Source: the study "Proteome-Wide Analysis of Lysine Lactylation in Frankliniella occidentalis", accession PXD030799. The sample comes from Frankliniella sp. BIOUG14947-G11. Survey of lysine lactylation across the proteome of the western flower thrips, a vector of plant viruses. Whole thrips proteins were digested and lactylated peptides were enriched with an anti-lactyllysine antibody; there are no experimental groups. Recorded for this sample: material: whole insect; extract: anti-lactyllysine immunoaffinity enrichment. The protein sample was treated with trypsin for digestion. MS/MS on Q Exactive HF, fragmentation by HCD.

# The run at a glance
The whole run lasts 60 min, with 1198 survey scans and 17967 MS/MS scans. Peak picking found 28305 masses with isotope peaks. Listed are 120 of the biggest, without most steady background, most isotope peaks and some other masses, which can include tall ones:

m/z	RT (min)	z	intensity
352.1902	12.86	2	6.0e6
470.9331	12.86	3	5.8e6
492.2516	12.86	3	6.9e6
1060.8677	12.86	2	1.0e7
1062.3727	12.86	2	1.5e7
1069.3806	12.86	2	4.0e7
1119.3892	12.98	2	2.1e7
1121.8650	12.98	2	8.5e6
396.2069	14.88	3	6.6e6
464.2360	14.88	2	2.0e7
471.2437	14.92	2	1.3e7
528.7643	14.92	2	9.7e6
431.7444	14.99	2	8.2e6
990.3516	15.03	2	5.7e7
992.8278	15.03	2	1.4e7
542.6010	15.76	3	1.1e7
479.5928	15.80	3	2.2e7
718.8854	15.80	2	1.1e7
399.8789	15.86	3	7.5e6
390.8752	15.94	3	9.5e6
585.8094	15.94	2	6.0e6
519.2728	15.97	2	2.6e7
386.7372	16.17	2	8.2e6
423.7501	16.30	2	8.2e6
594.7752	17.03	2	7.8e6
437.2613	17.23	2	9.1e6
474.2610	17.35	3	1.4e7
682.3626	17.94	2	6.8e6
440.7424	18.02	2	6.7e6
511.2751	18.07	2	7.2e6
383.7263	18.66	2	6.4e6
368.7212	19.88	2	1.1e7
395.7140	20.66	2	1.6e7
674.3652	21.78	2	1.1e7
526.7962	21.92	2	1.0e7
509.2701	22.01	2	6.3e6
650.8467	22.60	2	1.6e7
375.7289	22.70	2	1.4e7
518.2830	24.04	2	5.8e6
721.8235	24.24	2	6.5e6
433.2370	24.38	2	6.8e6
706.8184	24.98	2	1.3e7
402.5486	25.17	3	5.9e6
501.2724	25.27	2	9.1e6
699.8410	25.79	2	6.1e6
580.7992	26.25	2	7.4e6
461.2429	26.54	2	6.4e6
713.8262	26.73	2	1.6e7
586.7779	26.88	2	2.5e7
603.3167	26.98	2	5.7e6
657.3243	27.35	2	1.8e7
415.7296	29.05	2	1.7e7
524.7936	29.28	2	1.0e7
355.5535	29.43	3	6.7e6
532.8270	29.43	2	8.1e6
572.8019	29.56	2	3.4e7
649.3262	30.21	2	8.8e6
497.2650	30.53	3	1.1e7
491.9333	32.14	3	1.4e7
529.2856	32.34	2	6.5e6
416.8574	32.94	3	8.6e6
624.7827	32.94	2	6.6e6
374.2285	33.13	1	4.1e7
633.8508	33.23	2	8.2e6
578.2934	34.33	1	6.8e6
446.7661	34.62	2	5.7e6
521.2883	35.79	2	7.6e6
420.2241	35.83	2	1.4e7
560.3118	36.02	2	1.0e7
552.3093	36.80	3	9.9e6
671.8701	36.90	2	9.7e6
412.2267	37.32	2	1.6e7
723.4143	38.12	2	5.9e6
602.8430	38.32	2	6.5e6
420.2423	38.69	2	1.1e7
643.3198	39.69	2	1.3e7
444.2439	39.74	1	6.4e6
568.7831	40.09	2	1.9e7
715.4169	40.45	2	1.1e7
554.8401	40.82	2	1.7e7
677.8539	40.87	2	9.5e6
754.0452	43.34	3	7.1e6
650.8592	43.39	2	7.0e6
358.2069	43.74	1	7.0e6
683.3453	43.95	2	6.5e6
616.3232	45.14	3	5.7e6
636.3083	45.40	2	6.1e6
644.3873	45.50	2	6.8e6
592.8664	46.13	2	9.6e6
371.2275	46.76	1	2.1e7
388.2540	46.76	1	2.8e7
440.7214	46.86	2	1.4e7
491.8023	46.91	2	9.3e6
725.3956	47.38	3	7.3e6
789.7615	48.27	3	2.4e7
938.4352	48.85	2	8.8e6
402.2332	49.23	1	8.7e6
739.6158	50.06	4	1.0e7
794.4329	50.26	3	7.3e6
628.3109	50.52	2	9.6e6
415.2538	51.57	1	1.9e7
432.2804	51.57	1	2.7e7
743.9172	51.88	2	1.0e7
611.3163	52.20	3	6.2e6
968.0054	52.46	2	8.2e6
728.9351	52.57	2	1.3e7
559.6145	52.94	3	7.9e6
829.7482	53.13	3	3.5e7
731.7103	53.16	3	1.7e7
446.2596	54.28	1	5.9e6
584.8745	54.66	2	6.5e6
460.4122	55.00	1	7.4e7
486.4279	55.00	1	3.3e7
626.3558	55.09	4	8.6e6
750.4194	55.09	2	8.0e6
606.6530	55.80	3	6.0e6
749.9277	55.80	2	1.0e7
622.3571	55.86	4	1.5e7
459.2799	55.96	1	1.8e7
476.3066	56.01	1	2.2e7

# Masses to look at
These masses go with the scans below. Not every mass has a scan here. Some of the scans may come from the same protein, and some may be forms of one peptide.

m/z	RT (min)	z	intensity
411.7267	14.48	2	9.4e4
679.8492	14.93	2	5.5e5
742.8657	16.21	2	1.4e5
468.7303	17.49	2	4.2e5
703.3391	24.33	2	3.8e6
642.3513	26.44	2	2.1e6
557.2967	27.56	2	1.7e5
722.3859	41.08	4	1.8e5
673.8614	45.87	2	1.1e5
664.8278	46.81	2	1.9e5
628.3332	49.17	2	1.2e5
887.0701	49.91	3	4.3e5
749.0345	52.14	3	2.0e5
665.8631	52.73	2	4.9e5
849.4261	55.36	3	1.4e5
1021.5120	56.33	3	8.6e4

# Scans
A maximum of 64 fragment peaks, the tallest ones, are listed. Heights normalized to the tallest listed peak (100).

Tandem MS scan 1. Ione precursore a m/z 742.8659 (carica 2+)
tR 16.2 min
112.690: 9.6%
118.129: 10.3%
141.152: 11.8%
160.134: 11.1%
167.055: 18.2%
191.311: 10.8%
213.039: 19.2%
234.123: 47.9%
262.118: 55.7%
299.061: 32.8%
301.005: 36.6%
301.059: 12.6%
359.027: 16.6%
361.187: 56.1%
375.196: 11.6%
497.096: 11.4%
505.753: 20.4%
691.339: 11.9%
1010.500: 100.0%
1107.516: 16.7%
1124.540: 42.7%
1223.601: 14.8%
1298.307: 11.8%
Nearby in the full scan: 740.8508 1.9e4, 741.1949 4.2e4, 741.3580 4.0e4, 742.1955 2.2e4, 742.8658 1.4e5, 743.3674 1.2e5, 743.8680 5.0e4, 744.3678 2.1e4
Putative IDs:
1) NFVNPK[+72.0211]NSHNNK	0.40
From: Vitellogenin-1 (LOC113202497, A0A6J1RUH2, Frankliniella occidentalis), if the peptide is right
Identified fragments: y3 +NNK at 375.196, y8 at 1010.500, y8(2+) at 505.753, y9 +N at 1124.540, y10 +V at 1223.601, b2 +NF at 262.118, b3 +V at 361.187, y9-17 at 1107.516, a2 at 234.123

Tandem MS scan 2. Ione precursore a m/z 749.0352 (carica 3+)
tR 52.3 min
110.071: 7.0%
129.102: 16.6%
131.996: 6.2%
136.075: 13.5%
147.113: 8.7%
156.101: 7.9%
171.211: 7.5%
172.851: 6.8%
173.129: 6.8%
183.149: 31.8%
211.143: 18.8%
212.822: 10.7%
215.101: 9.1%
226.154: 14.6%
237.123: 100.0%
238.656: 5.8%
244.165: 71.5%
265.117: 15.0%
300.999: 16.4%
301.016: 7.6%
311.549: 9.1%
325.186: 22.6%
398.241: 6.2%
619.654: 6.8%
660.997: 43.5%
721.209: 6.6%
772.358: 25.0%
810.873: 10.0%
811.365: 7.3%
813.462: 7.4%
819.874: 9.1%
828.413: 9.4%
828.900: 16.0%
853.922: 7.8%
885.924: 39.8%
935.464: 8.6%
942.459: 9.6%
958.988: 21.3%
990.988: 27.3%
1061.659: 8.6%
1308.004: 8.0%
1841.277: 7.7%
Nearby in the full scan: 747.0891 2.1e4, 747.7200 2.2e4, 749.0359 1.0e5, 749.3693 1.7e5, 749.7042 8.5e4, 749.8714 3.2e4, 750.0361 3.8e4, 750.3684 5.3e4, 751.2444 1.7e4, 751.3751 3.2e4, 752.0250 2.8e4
Putative IDs:
1) TYPLNLGNNWHVMM[+15.9949]QSVPK	0.55
2) TYPLNLGNNWHVM[+15.9949]MQSVPK	0.35
The doubt is over which residue is modified.
From: Vitellogenin-1 (LOC113202497, A0A6J1RUH2, Frankliniella occidentalis)
Identified fragments (best match): y1 +K at 147.113, y2 +P at 244.165, y8 at 935.464, y13(2+) at 772.358, y14(2+) +L at 828.900, y15(2+) +N at 885.924, y16(2+) +L at 942.459, y17(2+) +P at 990.988, y17(3+) at 660.997, b2 +TY at 265.117, y1-18 at 129.102, y2-18 at 226.154, y15-64(2+) at 853.922, y17-64(2+) at 958.988, a2 at 237.123, PL-28 internal at 183.149, PL internal at 211.143, PLN internal at 325.186, LNLG internal at 398.241, imm(H) at 110.071, imm(Y) at 136.075

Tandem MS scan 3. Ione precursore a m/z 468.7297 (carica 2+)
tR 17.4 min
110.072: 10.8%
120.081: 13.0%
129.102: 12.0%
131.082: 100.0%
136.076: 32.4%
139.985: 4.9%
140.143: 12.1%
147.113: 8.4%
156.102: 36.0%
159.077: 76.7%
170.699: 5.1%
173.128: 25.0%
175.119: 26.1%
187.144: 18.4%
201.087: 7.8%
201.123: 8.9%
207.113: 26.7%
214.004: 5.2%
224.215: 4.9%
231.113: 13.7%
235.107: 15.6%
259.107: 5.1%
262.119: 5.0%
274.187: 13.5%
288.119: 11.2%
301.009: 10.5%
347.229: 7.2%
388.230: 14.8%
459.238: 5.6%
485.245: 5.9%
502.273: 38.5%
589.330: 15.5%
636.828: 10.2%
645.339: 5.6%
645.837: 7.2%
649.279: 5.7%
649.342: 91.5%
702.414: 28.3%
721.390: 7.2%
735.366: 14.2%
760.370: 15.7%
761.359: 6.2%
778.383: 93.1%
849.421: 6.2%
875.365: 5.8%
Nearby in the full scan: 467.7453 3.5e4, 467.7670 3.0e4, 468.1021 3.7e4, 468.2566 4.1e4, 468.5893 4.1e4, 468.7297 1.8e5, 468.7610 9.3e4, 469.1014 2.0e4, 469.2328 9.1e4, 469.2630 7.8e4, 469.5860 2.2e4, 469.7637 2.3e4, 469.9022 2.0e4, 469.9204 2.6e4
Putative IDs:
1) SAEFNNVR	0.99
From: Vitellogenin-1 (LOC113202497, A0A6J1RUH2, Frankliniella occidentalis)
Identified fragments: y1 +R at 175.119, y2 +V at 274.187, y3 +N at 388.230, y4 +N at 502.273, y5 +F at 649.342, y6 +E at 778.383, y7 +A at 849.421, b2 +SA at 159.077, b3 +E at 288.119, y4-17 at 485.245, y6-18 at 760.370, y6-17 at 761.359, a2 at 131.082, AE internal at 201.087, FN internal at 262.119, imm(F) at 120.081

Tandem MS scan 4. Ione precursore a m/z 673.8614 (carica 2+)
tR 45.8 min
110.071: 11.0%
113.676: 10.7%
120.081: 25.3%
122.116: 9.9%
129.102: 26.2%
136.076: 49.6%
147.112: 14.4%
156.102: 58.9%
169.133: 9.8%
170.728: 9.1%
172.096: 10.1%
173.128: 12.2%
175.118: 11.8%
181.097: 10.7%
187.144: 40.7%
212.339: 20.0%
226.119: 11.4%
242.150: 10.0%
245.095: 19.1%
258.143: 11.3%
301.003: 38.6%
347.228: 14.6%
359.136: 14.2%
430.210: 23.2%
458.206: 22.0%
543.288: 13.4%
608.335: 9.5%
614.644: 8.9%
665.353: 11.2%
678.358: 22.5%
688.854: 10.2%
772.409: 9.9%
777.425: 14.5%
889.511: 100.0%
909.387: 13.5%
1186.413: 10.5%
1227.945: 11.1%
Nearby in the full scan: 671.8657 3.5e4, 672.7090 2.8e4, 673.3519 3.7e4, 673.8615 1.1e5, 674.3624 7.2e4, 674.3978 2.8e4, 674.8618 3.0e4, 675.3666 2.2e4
Putative IDs:
1) M[+15.9949]PNVPALNFK[+72.0211]K	0.90
From: Vitellogenin-1 (LOC113202497, A0A6J1RUH2, Frankliniella occidentalis)
Identified fragments: y1 +K at 147.112, y2 +K[+72.0211] at 347.228, y4 +NF at 608.335, y7 +PAL at 889.511, b2 +M[+15.9949]P at 245.095, b3 +N at 359.136, b4 +V at 458.206, y1-18 at 129.102, b2-64 at 181.097, a4 at 430.210, precursor-17(2+) at 665.353, PALNF internal at 543.288, imm(F) at 120.081

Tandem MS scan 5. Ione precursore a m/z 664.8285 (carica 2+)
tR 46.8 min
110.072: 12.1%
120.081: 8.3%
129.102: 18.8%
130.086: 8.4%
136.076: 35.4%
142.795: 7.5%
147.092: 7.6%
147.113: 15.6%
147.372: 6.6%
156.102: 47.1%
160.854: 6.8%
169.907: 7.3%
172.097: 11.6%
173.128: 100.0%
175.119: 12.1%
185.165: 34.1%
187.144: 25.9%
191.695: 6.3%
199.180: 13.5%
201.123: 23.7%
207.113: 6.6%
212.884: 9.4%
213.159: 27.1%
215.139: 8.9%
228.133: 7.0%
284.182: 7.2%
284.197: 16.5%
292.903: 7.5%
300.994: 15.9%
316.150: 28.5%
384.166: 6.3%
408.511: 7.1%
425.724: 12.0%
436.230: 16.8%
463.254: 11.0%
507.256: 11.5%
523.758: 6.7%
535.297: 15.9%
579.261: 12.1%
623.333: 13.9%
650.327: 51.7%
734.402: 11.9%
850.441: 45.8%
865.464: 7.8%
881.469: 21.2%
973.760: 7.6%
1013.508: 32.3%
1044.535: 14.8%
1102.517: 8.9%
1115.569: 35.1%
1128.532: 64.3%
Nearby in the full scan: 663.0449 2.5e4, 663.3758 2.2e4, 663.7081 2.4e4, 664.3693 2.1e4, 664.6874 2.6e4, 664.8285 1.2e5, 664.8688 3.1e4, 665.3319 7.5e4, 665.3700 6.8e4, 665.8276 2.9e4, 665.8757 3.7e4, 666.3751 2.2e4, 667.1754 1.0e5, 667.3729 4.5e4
Putative IDs:
1) SLDYK[+72.0211]DVNFR	0.90
From: Protein yellow (LOC113207251, A0A9C6XB07, Frankliniella occidentalis)
Identified fragments: y1 +R at 175.119, y3 +NF at 436.230, y4 +V at 535.297, y5 +D at 650.327, y6 +K[+72.0211] at 850.441, y6(2+) at 425.724, y7 +Y at 1013.508, y7(2+) at 507.256, y8 +D at 1128.532, b2 +SL at 201.123, b3 +D at 316.150, a2 at 173.128, imm(F) at 120.081, imm(Y) at 136.076

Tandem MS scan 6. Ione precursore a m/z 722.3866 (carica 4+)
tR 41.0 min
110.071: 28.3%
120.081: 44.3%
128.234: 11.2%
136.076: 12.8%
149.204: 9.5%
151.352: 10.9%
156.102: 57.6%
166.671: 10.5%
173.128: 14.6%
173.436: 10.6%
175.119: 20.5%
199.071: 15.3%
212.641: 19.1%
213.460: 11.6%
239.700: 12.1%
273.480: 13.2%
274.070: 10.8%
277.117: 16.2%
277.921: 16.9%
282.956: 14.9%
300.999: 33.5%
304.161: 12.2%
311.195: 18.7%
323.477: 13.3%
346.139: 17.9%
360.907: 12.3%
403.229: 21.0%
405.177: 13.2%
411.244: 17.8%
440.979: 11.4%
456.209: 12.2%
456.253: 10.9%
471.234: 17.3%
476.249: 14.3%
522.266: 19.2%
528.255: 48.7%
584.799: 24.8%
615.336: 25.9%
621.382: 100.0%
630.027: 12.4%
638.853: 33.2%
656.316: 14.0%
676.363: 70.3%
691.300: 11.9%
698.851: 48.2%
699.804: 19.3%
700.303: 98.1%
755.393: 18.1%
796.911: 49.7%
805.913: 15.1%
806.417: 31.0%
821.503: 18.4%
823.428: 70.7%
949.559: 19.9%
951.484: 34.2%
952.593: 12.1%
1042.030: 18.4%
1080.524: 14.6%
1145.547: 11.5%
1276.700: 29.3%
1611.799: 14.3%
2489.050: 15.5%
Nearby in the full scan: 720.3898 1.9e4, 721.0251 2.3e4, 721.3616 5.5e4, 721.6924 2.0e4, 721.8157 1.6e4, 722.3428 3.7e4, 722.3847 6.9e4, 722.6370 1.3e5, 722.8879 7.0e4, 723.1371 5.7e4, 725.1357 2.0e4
Putative IDs:
1) SRPYTAQHNILDLTPTEQK[+72.0211]PIHVR	0.40
From: Vitellogenin-1 (LOC113202497, A0A6J1RUH2, Frankliniella occidentalis), if the peptide is right
Identified fragments: y1 +R at 175.119, y3 +HV at 411.244, y5 +PI at 621.382, y5(2+) at 311.195, y6 +K[+72.0211] at 821.503, y7 +Q at 949.559, y10 +PTE at 1276.700, y10(2+) at 638.853, b8(2+) at 471.234, b9(2+) +N at 528.255, b10(2+) +I at 584.799, b12(2+) +LD at 698.851, b13(2+) +L at 755.393, b14(2+) +T at 805.913, b14-18(2+) at 796.911, PTEQ internal at 456.209, imm(H) at 110.071, imm(Y) at 136.076

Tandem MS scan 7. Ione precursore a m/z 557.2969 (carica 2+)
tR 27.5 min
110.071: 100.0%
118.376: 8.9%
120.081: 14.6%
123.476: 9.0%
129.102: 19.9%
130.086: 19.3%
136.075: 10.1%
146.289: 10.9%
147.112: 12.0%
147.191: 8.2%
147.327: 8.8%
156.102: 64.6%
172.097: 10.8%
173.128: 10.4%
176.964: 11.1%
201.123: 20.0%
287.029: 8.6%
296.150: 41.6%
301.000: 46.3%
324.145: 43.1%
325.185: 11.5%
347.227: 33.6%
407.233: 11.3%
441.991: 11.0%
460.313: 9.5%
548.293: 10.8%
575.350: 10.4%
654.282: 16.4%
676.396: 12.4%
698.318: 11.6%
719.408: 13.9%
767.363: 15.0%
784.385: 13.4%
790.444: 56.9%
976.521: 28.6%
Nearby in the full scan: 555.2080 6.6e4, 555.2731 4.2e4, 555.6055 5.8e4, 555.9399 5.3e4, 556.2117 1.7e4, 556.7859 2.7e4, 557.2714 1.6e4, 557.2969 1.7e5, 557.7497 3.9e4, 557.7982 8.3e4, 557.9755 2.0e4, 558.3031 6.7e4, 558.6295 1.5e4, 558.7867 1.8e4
Putative IDs:
1) HWAQMIK[+72.0211]K	0.90
From: Vitellogenin-1 (LOC113202497, A0A6J1RUH2, Frankliniella occidentalis)
Identified fragments: y1 +K at 147.112, y2 +K[+72.0211] at 347.227, y3 +I at 460.313, y5 +QM at 719.408, y6 +A at 790.444, y7 +W at 976.521, b2 +HW at 324.145, b5 +AQM at 654.282, b6 +I at 767.363, y1-18 at 129.102, y1-17 at 130.086, a2 at 296.150, precursor-18(2+) at 548.293, imm(H) at 110.071

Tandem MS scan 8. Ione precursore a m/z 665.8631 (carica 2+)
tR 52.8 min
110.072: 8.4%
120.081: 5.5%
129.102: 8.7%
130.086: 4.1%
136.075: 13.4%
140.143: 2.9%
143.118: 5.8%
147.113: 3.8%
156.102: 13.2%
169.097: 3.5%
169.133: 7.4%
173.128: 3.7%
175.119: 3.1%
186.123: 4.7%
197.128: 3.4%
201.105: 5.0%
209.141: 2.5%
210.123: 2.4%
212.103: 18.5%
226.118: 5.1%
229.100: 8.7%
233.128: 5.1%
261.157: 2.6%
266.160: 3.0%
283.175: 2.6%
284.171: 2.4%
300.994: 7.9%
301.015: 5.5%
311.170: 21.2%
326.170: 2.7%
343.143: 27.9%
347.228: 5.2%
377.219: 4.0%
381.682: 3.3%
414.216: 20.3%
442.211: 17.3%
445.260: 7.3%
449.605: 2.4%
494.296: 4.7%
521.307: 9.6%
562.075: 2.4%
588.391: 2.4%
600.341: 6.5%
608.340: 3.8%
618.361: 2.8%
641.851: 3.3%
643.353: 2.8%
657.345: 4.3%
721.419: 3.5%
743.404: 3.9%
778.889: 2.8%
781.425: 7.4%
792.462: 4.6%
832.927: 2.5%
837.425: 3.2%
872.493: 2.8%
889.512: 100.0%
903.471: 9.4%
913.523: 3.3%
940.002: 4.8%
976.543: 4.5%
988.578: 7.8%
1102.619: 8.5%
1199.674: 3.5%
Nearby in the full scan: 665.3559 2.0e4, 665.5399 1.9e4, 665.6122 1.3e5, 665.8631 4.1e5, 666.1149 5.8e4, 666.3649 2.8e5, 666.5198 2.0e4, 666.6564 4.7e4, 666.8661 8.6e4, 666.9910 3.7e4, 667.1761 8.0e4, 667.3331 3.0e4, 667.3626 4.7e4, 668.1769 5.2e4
Compared with scan 4, this peptide measures about 16.00 Da lighter. Shared peaks include scan 4's y1, y2, y4 and y7. Shifted by that mass: that scan's b2 to 229.100, b3 to 343.143, b4 to 442.211.
Putative IDs:
1) MPNVPALNFK[+72.0211]K	0.90
From: Vitellogenin-1 (LOC113202497, A0A6J1RUH2, Frankliniella occidentalis)
Identified fragments: y1 +K at 147.113, y2 +K[+72.0211] at 347.228, y3 +F at 494.296, y4 +N at 608.340, y5 +L at 721.419, y6 +A at 792.462, y7 +P at 889.512, y7(2+) at 445.260, y8 +V at 988.578, y9 +N at 1102.619, y10 +P at 1199.674, y10(2+) at 600.341, b2 +MP at 229.100, b3 +N at 343.143, b4 +V at 442.211, b8 at 837.425, y1-18 at 129.102, y1-17 at 130.086, y7-17 at 872.493, a2 at 201.105, a4 at 414.216, precursor-17(2+) at 657.345, PA internal at 169.097, VP-28 internal at 169.133, VP internal at 197.128, PN internal at 212.103, PNV internal at 311.170, PALNFK[+72.0211] internal at 743.404, imm(F) at 120.081

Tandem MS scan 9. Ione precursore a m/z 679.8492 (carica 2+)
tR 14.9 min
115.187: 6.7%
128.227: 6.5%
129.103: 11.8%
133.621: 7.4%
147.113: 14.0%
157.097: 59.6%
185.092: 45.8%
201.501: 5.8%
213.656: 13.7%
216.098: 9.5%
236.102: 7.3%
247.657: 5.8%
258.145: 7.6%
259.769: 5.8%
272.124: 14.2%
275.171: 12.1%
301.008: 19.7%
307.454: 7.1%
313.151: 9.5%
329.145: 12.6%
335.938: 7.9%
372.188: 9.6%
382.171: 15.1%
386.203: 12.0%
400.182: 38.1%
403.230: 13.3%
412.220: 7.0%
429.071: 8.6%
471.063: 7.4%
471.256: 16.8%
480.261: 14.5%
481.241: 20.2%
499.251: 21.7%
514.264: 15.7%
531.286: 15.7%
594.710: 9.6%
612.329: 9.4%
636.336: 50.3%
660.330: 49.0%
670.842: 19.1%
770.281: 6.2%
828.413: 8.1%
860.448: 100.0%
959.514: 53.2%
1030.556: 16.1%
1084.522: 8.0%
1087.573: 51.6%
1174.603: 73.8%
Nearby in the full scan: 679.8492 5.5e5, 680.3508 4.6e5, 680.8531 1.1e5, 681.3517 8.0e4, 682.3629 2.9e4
Putative IDs:
1) SPSGAVK[+72.0211]EQQQK	0.90
From: Vitellogenin-1 (LOC113202497, A0A6J1RUH2, Frankliniella occidentalis)
Identified fragments: y1 +K at 147.113, y2 +Q at 275.171, y3 +Q at 403.230, y4 +Q at 531.286, y5 +E at 660.330, y6 +K[+72.0211] at 860.448, y7 +V at 959.514, y7(2+) at 480.261, y8 +A at 1030.556, y9 +G at 1087.573, y10 +S at 1174.603, y11(2+) +P at 636.336, b2 +SP at 185.092, b3 +S at 272.124, b4 +G at 329.145, b5 +A at 400.182, b6 +V at 499.251, b8 +K[+72.0211]E at 828.413, b10 +QQ at 1084.522, y1-18 at 129.103, y2-17 at 258.145, y3-17 at 386.203, y4-17 at 514.264, y7-18(2+) at 471.256, b5-18 at 382.171, b6-18 at 481.241, a2 at 157.097, a5 at 372.188, precursor-18(2+) at 670.842, SGA internal at 216.098, PSGA internal at 313.151, PSGAV internal at 412.220

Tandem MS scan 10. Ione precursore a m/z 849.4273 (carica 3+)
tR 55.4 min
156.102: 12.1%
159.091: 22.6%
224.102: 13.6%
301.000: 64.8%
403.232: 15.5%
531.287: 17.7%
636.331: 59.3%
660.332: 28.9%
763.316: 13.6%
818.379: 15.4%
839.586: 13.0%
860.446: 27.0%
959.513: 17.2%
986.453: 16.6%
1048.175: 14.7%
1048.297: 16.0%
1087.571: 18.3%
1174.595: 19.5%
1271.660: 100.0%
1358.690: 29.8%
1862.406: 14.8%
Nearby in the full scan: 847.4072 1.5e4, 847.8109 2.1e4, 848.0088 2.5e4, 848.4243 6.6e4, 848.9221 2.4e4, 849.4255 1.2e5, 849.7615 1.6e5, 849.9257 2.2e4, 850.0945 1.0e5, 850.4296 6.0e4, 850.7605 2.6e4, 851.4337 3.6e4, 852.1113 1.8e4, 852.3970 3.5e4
Putative IDs:
1) NAQQFAASWALSPSGAVK[+72.0211]EQQQK	0.40
From: Vitellogenin-1 (LOC113202497, A0A6J1RUH2, Frankliniella occidentalis), if the peptide is right
Identified fragments: y3 +QQK at 403.232, y4 +Q at 531.287, y5 +E at 660.332, y6 +K[+72.0211] at 860.446, y7 +V at 959.513, y9 +GA at 1087.571, y10 +S at 1174.595, y11 +P at 1271.660, y11(2+) at 636.331, y12 +S at 1358.690, b8 at 818.379, b9-18 at 986.453, imm(W) at 159.091

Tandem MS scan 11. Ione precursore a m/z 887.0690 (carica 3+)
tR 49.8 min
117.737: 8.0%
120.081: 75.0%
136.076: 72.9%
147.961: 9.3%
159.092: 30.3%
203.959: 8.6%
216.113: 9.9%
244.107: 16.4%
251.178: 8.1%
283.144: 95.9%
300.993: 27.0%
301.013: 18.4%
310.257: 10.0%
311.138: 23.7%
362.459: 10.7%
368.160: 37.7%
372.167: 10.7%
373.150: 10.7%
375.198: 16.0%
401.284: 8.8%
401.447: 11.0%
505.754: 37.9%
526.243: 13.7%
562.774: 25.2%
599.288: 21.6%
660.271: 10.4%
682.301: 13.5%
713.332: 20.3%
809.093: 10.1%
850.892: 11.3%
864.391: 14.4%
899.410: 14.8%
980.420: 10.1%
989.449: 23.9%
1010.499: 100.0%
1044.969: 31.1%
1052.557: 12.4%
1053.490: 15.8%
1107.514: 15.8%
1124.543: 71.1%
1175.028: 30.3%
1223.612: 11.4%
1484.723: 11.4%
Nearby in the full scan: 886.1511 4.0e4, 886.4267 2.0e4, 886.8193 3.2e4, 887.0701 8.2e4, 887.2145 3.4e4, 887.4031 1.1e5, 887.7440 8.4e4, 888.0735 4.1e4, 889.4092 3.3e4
Putative IDs:
1) YFGWQYNSENFVNPK[+72.0211]NSHNNK	0.90
From: Vitellogenin-1 (LOC113202497, A0A6J1RUH2, Frankliniella occidentalis)
Identified fragments: y3 +NNK at 375.198, y5 +SH at 599.288, y6 +N at 713.332, y8 +PK[+72.0211] at 1010.499, y8(2+) at 505.754, y9 +N at 1124.543, y9(2+) at 562.774, y10 +V at 1223.612, y12 +NF at 1484.723, y16(2+) at 989.449, y17(2+) +Q at 1053.490, y19(2+) +GW at 1175.028, b2 +YF at 311.138, b3 +G at 368.160, b5 +WQ at 682.301, y9-17 at 1107.514, y15-17(2+) at 899.410, y17-17(2+) at 1044.969, a2 at 283.144, GW-28 internal at 216.113, GW internal at 244.107, GWQ internal at 372.167, imm(F) at 120.081, imm(Y) at 136.076, imm(W) at 159.092

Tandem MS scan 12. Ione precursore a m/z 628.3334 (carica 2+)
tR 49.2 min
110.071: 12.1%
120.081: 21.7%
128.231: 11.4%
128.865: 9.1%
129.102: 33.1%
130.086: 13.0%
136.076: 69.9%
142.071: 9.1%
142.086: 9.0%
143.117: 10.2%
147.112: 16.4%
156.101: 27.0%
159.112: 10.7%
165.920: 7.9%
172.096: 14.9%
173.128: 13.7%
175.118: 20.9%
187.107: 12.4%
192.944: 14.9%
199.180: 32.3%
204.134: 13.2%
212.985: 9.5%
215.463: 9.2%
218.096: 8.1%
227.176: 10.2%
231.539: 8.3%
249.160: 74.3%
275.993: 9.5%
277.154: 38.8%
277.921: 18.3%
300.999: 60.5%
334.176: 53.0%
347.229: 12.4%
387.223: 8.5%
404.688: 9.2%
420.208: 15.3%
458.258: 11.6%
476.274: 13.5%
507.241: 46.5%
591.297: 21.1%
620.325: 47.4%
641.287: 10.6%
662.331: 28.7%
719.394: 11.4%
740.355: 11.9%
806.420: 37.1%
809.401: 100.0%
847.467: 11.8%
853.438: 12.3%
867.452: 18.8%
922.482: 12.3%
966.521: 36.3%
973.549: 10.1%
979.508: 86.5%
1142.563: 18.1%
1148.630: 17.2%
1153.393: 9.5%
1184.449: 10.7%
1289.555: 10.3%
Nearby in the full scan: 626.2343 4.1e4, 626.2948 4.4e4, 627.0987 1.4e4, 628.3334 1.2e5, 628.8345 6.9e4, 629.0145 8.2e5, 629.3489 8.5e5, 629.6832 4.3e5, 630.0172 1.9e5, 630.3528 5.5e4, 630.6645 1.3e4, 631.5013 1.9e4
Putative IDs:
1) LYGIFADEK[+72.0211]K	0.90
From: Protein obstructor-E isoform X1 (LOC113213719, A0A9C6TVT5, Frankliniella occidentalis)
Identified fragments: y1 +K at 147.112, y2 +K[+72.0211] at 347.229, y3 +E at 476.274, y4 +D at 591.297, y5 +A at 662.331, y6 +F at 809.401, y7 +I at 922.482, y8 +G at 979.508, y9 +Y at 1142.563, b2 +LY at 277.154, b3 +G at 334.176, y1-18 at 129.102, y1-17 at 130.086, y3-18 at 458.258, a2 at 249.160, imm(F) at 120.081, imm(Y) at 136.076

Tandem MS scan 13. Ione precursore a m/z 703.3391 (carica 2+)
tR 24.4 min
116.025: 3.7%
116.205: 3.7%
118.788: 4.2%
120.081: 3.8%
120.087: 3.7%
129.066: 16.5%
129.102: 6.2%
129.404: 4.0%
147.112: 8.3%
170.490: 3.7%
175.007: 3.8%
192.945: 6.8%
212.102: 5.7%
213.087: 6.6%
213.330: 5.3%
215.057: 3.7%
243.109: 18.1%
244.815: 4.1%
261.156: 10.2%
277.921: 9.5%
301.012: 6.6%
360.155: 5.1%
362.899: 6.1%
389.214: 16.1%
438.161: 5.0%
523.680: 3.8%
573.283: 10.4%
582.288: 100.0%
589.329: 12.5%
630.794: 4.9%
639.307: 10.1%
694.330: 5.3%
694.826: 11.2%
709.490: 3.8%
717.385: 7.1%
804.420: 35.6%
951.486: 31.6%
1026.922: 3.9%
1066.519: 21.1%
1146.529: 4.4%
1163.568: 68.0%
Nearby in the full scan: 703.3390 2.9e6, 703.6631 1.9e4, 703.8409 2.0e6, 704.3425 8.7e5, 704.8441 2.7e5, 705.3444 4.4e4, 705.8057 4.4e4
Putative IDs:
1) GANPDFSQK[+72.0211]GANK	0.90
From: Vitellogenin-1 (LOC113202497, A0A6J1RUH2, Frankliniella occidentalis)
Identified fragments: y1 +K at 147.112, y2 +N at 261.156, y4 +GA at 389.214, y5 +K[+72.0211] at 589.329, y6 +Q at 717.385, y7 +S at 804.420, y8 +F at 951.486, y9 +D at 1066.519, y10 +P at 1163.568, y10(2+) at 582.288, y11(2+) +N at 639.307, b2 +GA at 129.066, b3 +N at 243.109, y1-18 at 129.102, y10-18(2+) at 573.283, y11-17(2+) at 630.794, b5-17 at 438.161, precursor-18(2+) at 694.330, precursor-17(2+) at 694.826, NP internal at 212.102, PD internal at 213.087, PDF internal at 360.155, imm(F) at 120.081

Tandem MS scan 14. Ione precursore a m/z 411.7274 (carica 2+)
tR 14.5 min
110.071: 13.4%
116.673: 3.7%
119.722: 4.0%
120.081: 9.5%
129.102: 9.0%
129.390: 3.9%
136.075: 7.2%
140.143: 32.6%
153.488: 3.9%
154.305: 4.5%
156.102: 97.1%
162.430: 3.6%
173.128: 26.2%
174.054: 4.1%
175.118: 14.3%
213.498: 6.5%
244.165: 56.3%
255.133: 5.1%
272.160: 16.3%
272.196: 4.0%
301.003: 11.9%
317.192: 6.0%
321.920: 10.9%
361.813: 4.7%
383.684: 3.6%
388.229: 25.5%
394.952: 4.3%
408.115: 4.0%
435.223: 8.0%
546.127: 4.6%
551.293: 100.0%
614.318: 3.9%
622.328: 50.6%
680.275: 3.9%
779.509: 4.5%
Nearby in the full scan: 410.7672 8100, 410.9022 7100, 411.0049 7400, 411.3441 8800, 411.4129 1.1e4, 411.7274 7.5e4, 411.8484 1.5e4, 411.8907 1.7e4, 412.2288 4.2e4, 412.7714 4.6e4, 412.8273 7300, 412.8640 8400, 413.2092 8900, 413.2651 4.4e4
Putative IDs:
1) K[+72.0211]AYAAAR	0.90
From: Vitellogenin-1 (LOC113202497, A0A6J1RUH2, Frankliniella occidentalis)
Identified fragments: y1 +R at 175.118, y3 +AA at 317.192, y4 +A at 388.229, y5 +Y at 551.293, y6 +A at 622.328, b2 +K[+72.0211]A at 272.160, b3 +Y at 435.223, b2-17 at 255.133, a1 at 173.128, a2 at 244.165, imm(Y) at 136.075

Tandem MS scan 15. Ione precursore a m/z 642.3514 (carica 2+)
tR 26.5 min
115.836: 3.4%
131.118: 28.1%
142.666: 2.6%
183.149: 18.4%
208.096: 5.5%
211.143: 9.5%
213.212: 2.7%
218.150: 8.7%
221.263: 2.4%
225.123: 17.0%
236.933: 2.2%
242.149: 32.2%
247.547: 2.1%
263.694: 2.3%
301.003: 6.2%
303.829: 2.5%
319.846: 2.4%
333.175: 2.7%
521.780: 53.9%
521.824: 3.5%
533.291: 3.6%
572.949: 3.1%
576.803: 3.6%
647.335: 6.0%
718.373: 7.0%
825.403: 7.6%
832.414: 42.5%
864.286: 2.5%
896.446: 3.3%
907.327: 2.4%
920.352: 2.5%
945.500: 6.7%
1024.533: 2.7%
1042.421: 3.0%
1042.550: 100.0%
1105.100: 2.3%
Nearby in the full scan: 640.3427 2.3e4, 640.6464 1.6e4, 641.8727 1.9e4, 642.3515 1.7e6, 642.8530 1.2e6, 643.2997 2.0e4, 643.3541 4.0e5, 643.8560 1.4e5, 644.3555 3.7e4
Putative IDs:
1) LQPINANK[+72.0211]DAK	0.90
From: Vitellogenin-1 (LOC113202497, A0A6J1RUH2, Frankliniella occidentalis)
Identified fragments: y2 +AK at 218.150, y3 +D at 333.175, y4 +K[+72.0211] at 533.291, y5 +N at 647.335, y6 +A at 718.373, y7 +N at 832.414, y8 +I at 945.500, y9 +P at 1042.550, y9(2+) at 521.780, b2 +LQ at 242.149, y9-18 at 1024.533, y10-18(2+) at 576.803, b2-17 at 225.123, PI-28 internal at 183.149, PI internal at 211.143

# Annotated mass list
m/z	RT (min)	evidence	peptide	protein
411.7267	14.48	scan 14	K[+72.0211]AYAAAR	Vitellogenin-1 (A0A6J1RUH2)
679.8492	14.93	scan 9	SPSGAVK[+72.0211]EQQQK	Vitellogenin-1 (A0A6J1RUH2)
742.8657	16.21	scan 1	NFVNPK[+72.0211]NSHNNK (only a guess)	Vitellogenin-1 (A0A6J1RUH2), if the peptide is right
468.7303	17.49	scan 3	SAEFNNVR	Vitellogenin-1 (A0A6J1RUH2)
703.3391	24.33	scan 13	GANPDFSQK[+72.0211]GANK	Vitellogenin-1 (A0A6J1RUH2)
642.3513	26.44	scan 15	LQPINANK[+72.0211]DAK	Vitellogenin-1 (A0A6J1RUH2)
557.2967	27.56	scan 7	HWAQMIK[+72.0211]K	Vitellogenin-1 (A0A6J1RUH2)
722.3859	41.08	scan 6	SRPYTAQHNILDLTPTEQK[+72.0211]PIHVR (only a guess)	Vitellogenin-1 (A0A6J1RUH2), if the peptide is right
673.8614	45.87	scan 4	M[+15.9949]PNVPALNFK[+72.0211]K	Vitellogenin-1 (A0A6J1RUH2)
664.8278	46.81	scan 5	SLDYK[+72.0211]DVNFR	Protein yellow (A0A9C6XB07)
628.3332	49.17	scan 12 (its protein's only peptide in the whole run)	LYGIFADEK[+72.0211]K	Protein obstructor-E isoform X1 (A0A9C6TVT5) (rests on one peptide)
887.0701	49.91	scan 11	YFGWQYNSENFVNPK[+72.0211]NSHNNK	Vitellogenin-1 (A0A6J1RUH2)
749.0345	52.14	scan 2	TYPLNLGNNWHVMM[+15.9949]QSVPK (site uncertain)	Vitellogenin-1 (A0A6J1RUH2)
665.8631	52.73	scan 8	MPNVPALNFK[+72.0211]K	Vitellogenin-1 (A0A6J1RUH2)
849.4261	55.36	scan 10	NAQQFAASWALSPSGAVK[+72.0211]EQQQK (only a guess)	Vitellogenin-1 (A0A6J1RUH2), if the peptide is right
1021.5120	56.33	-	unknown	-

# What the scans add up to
- Scans 2, 3, 4, 7, 8, 9, 11, 13, 14 and 15: 9 peptides of Vitellogenin-1 (LOC113202497, A0A6J1RUH2, Frankliniella occidentalis). These scans cover residues 1222-1232, 1477-1487, 1585-1612, 1636-1643, 1690-1708, 1866-1877 and 1982-2002 of its 2014 residues. Scans 1, 6 and 10 may belong here too.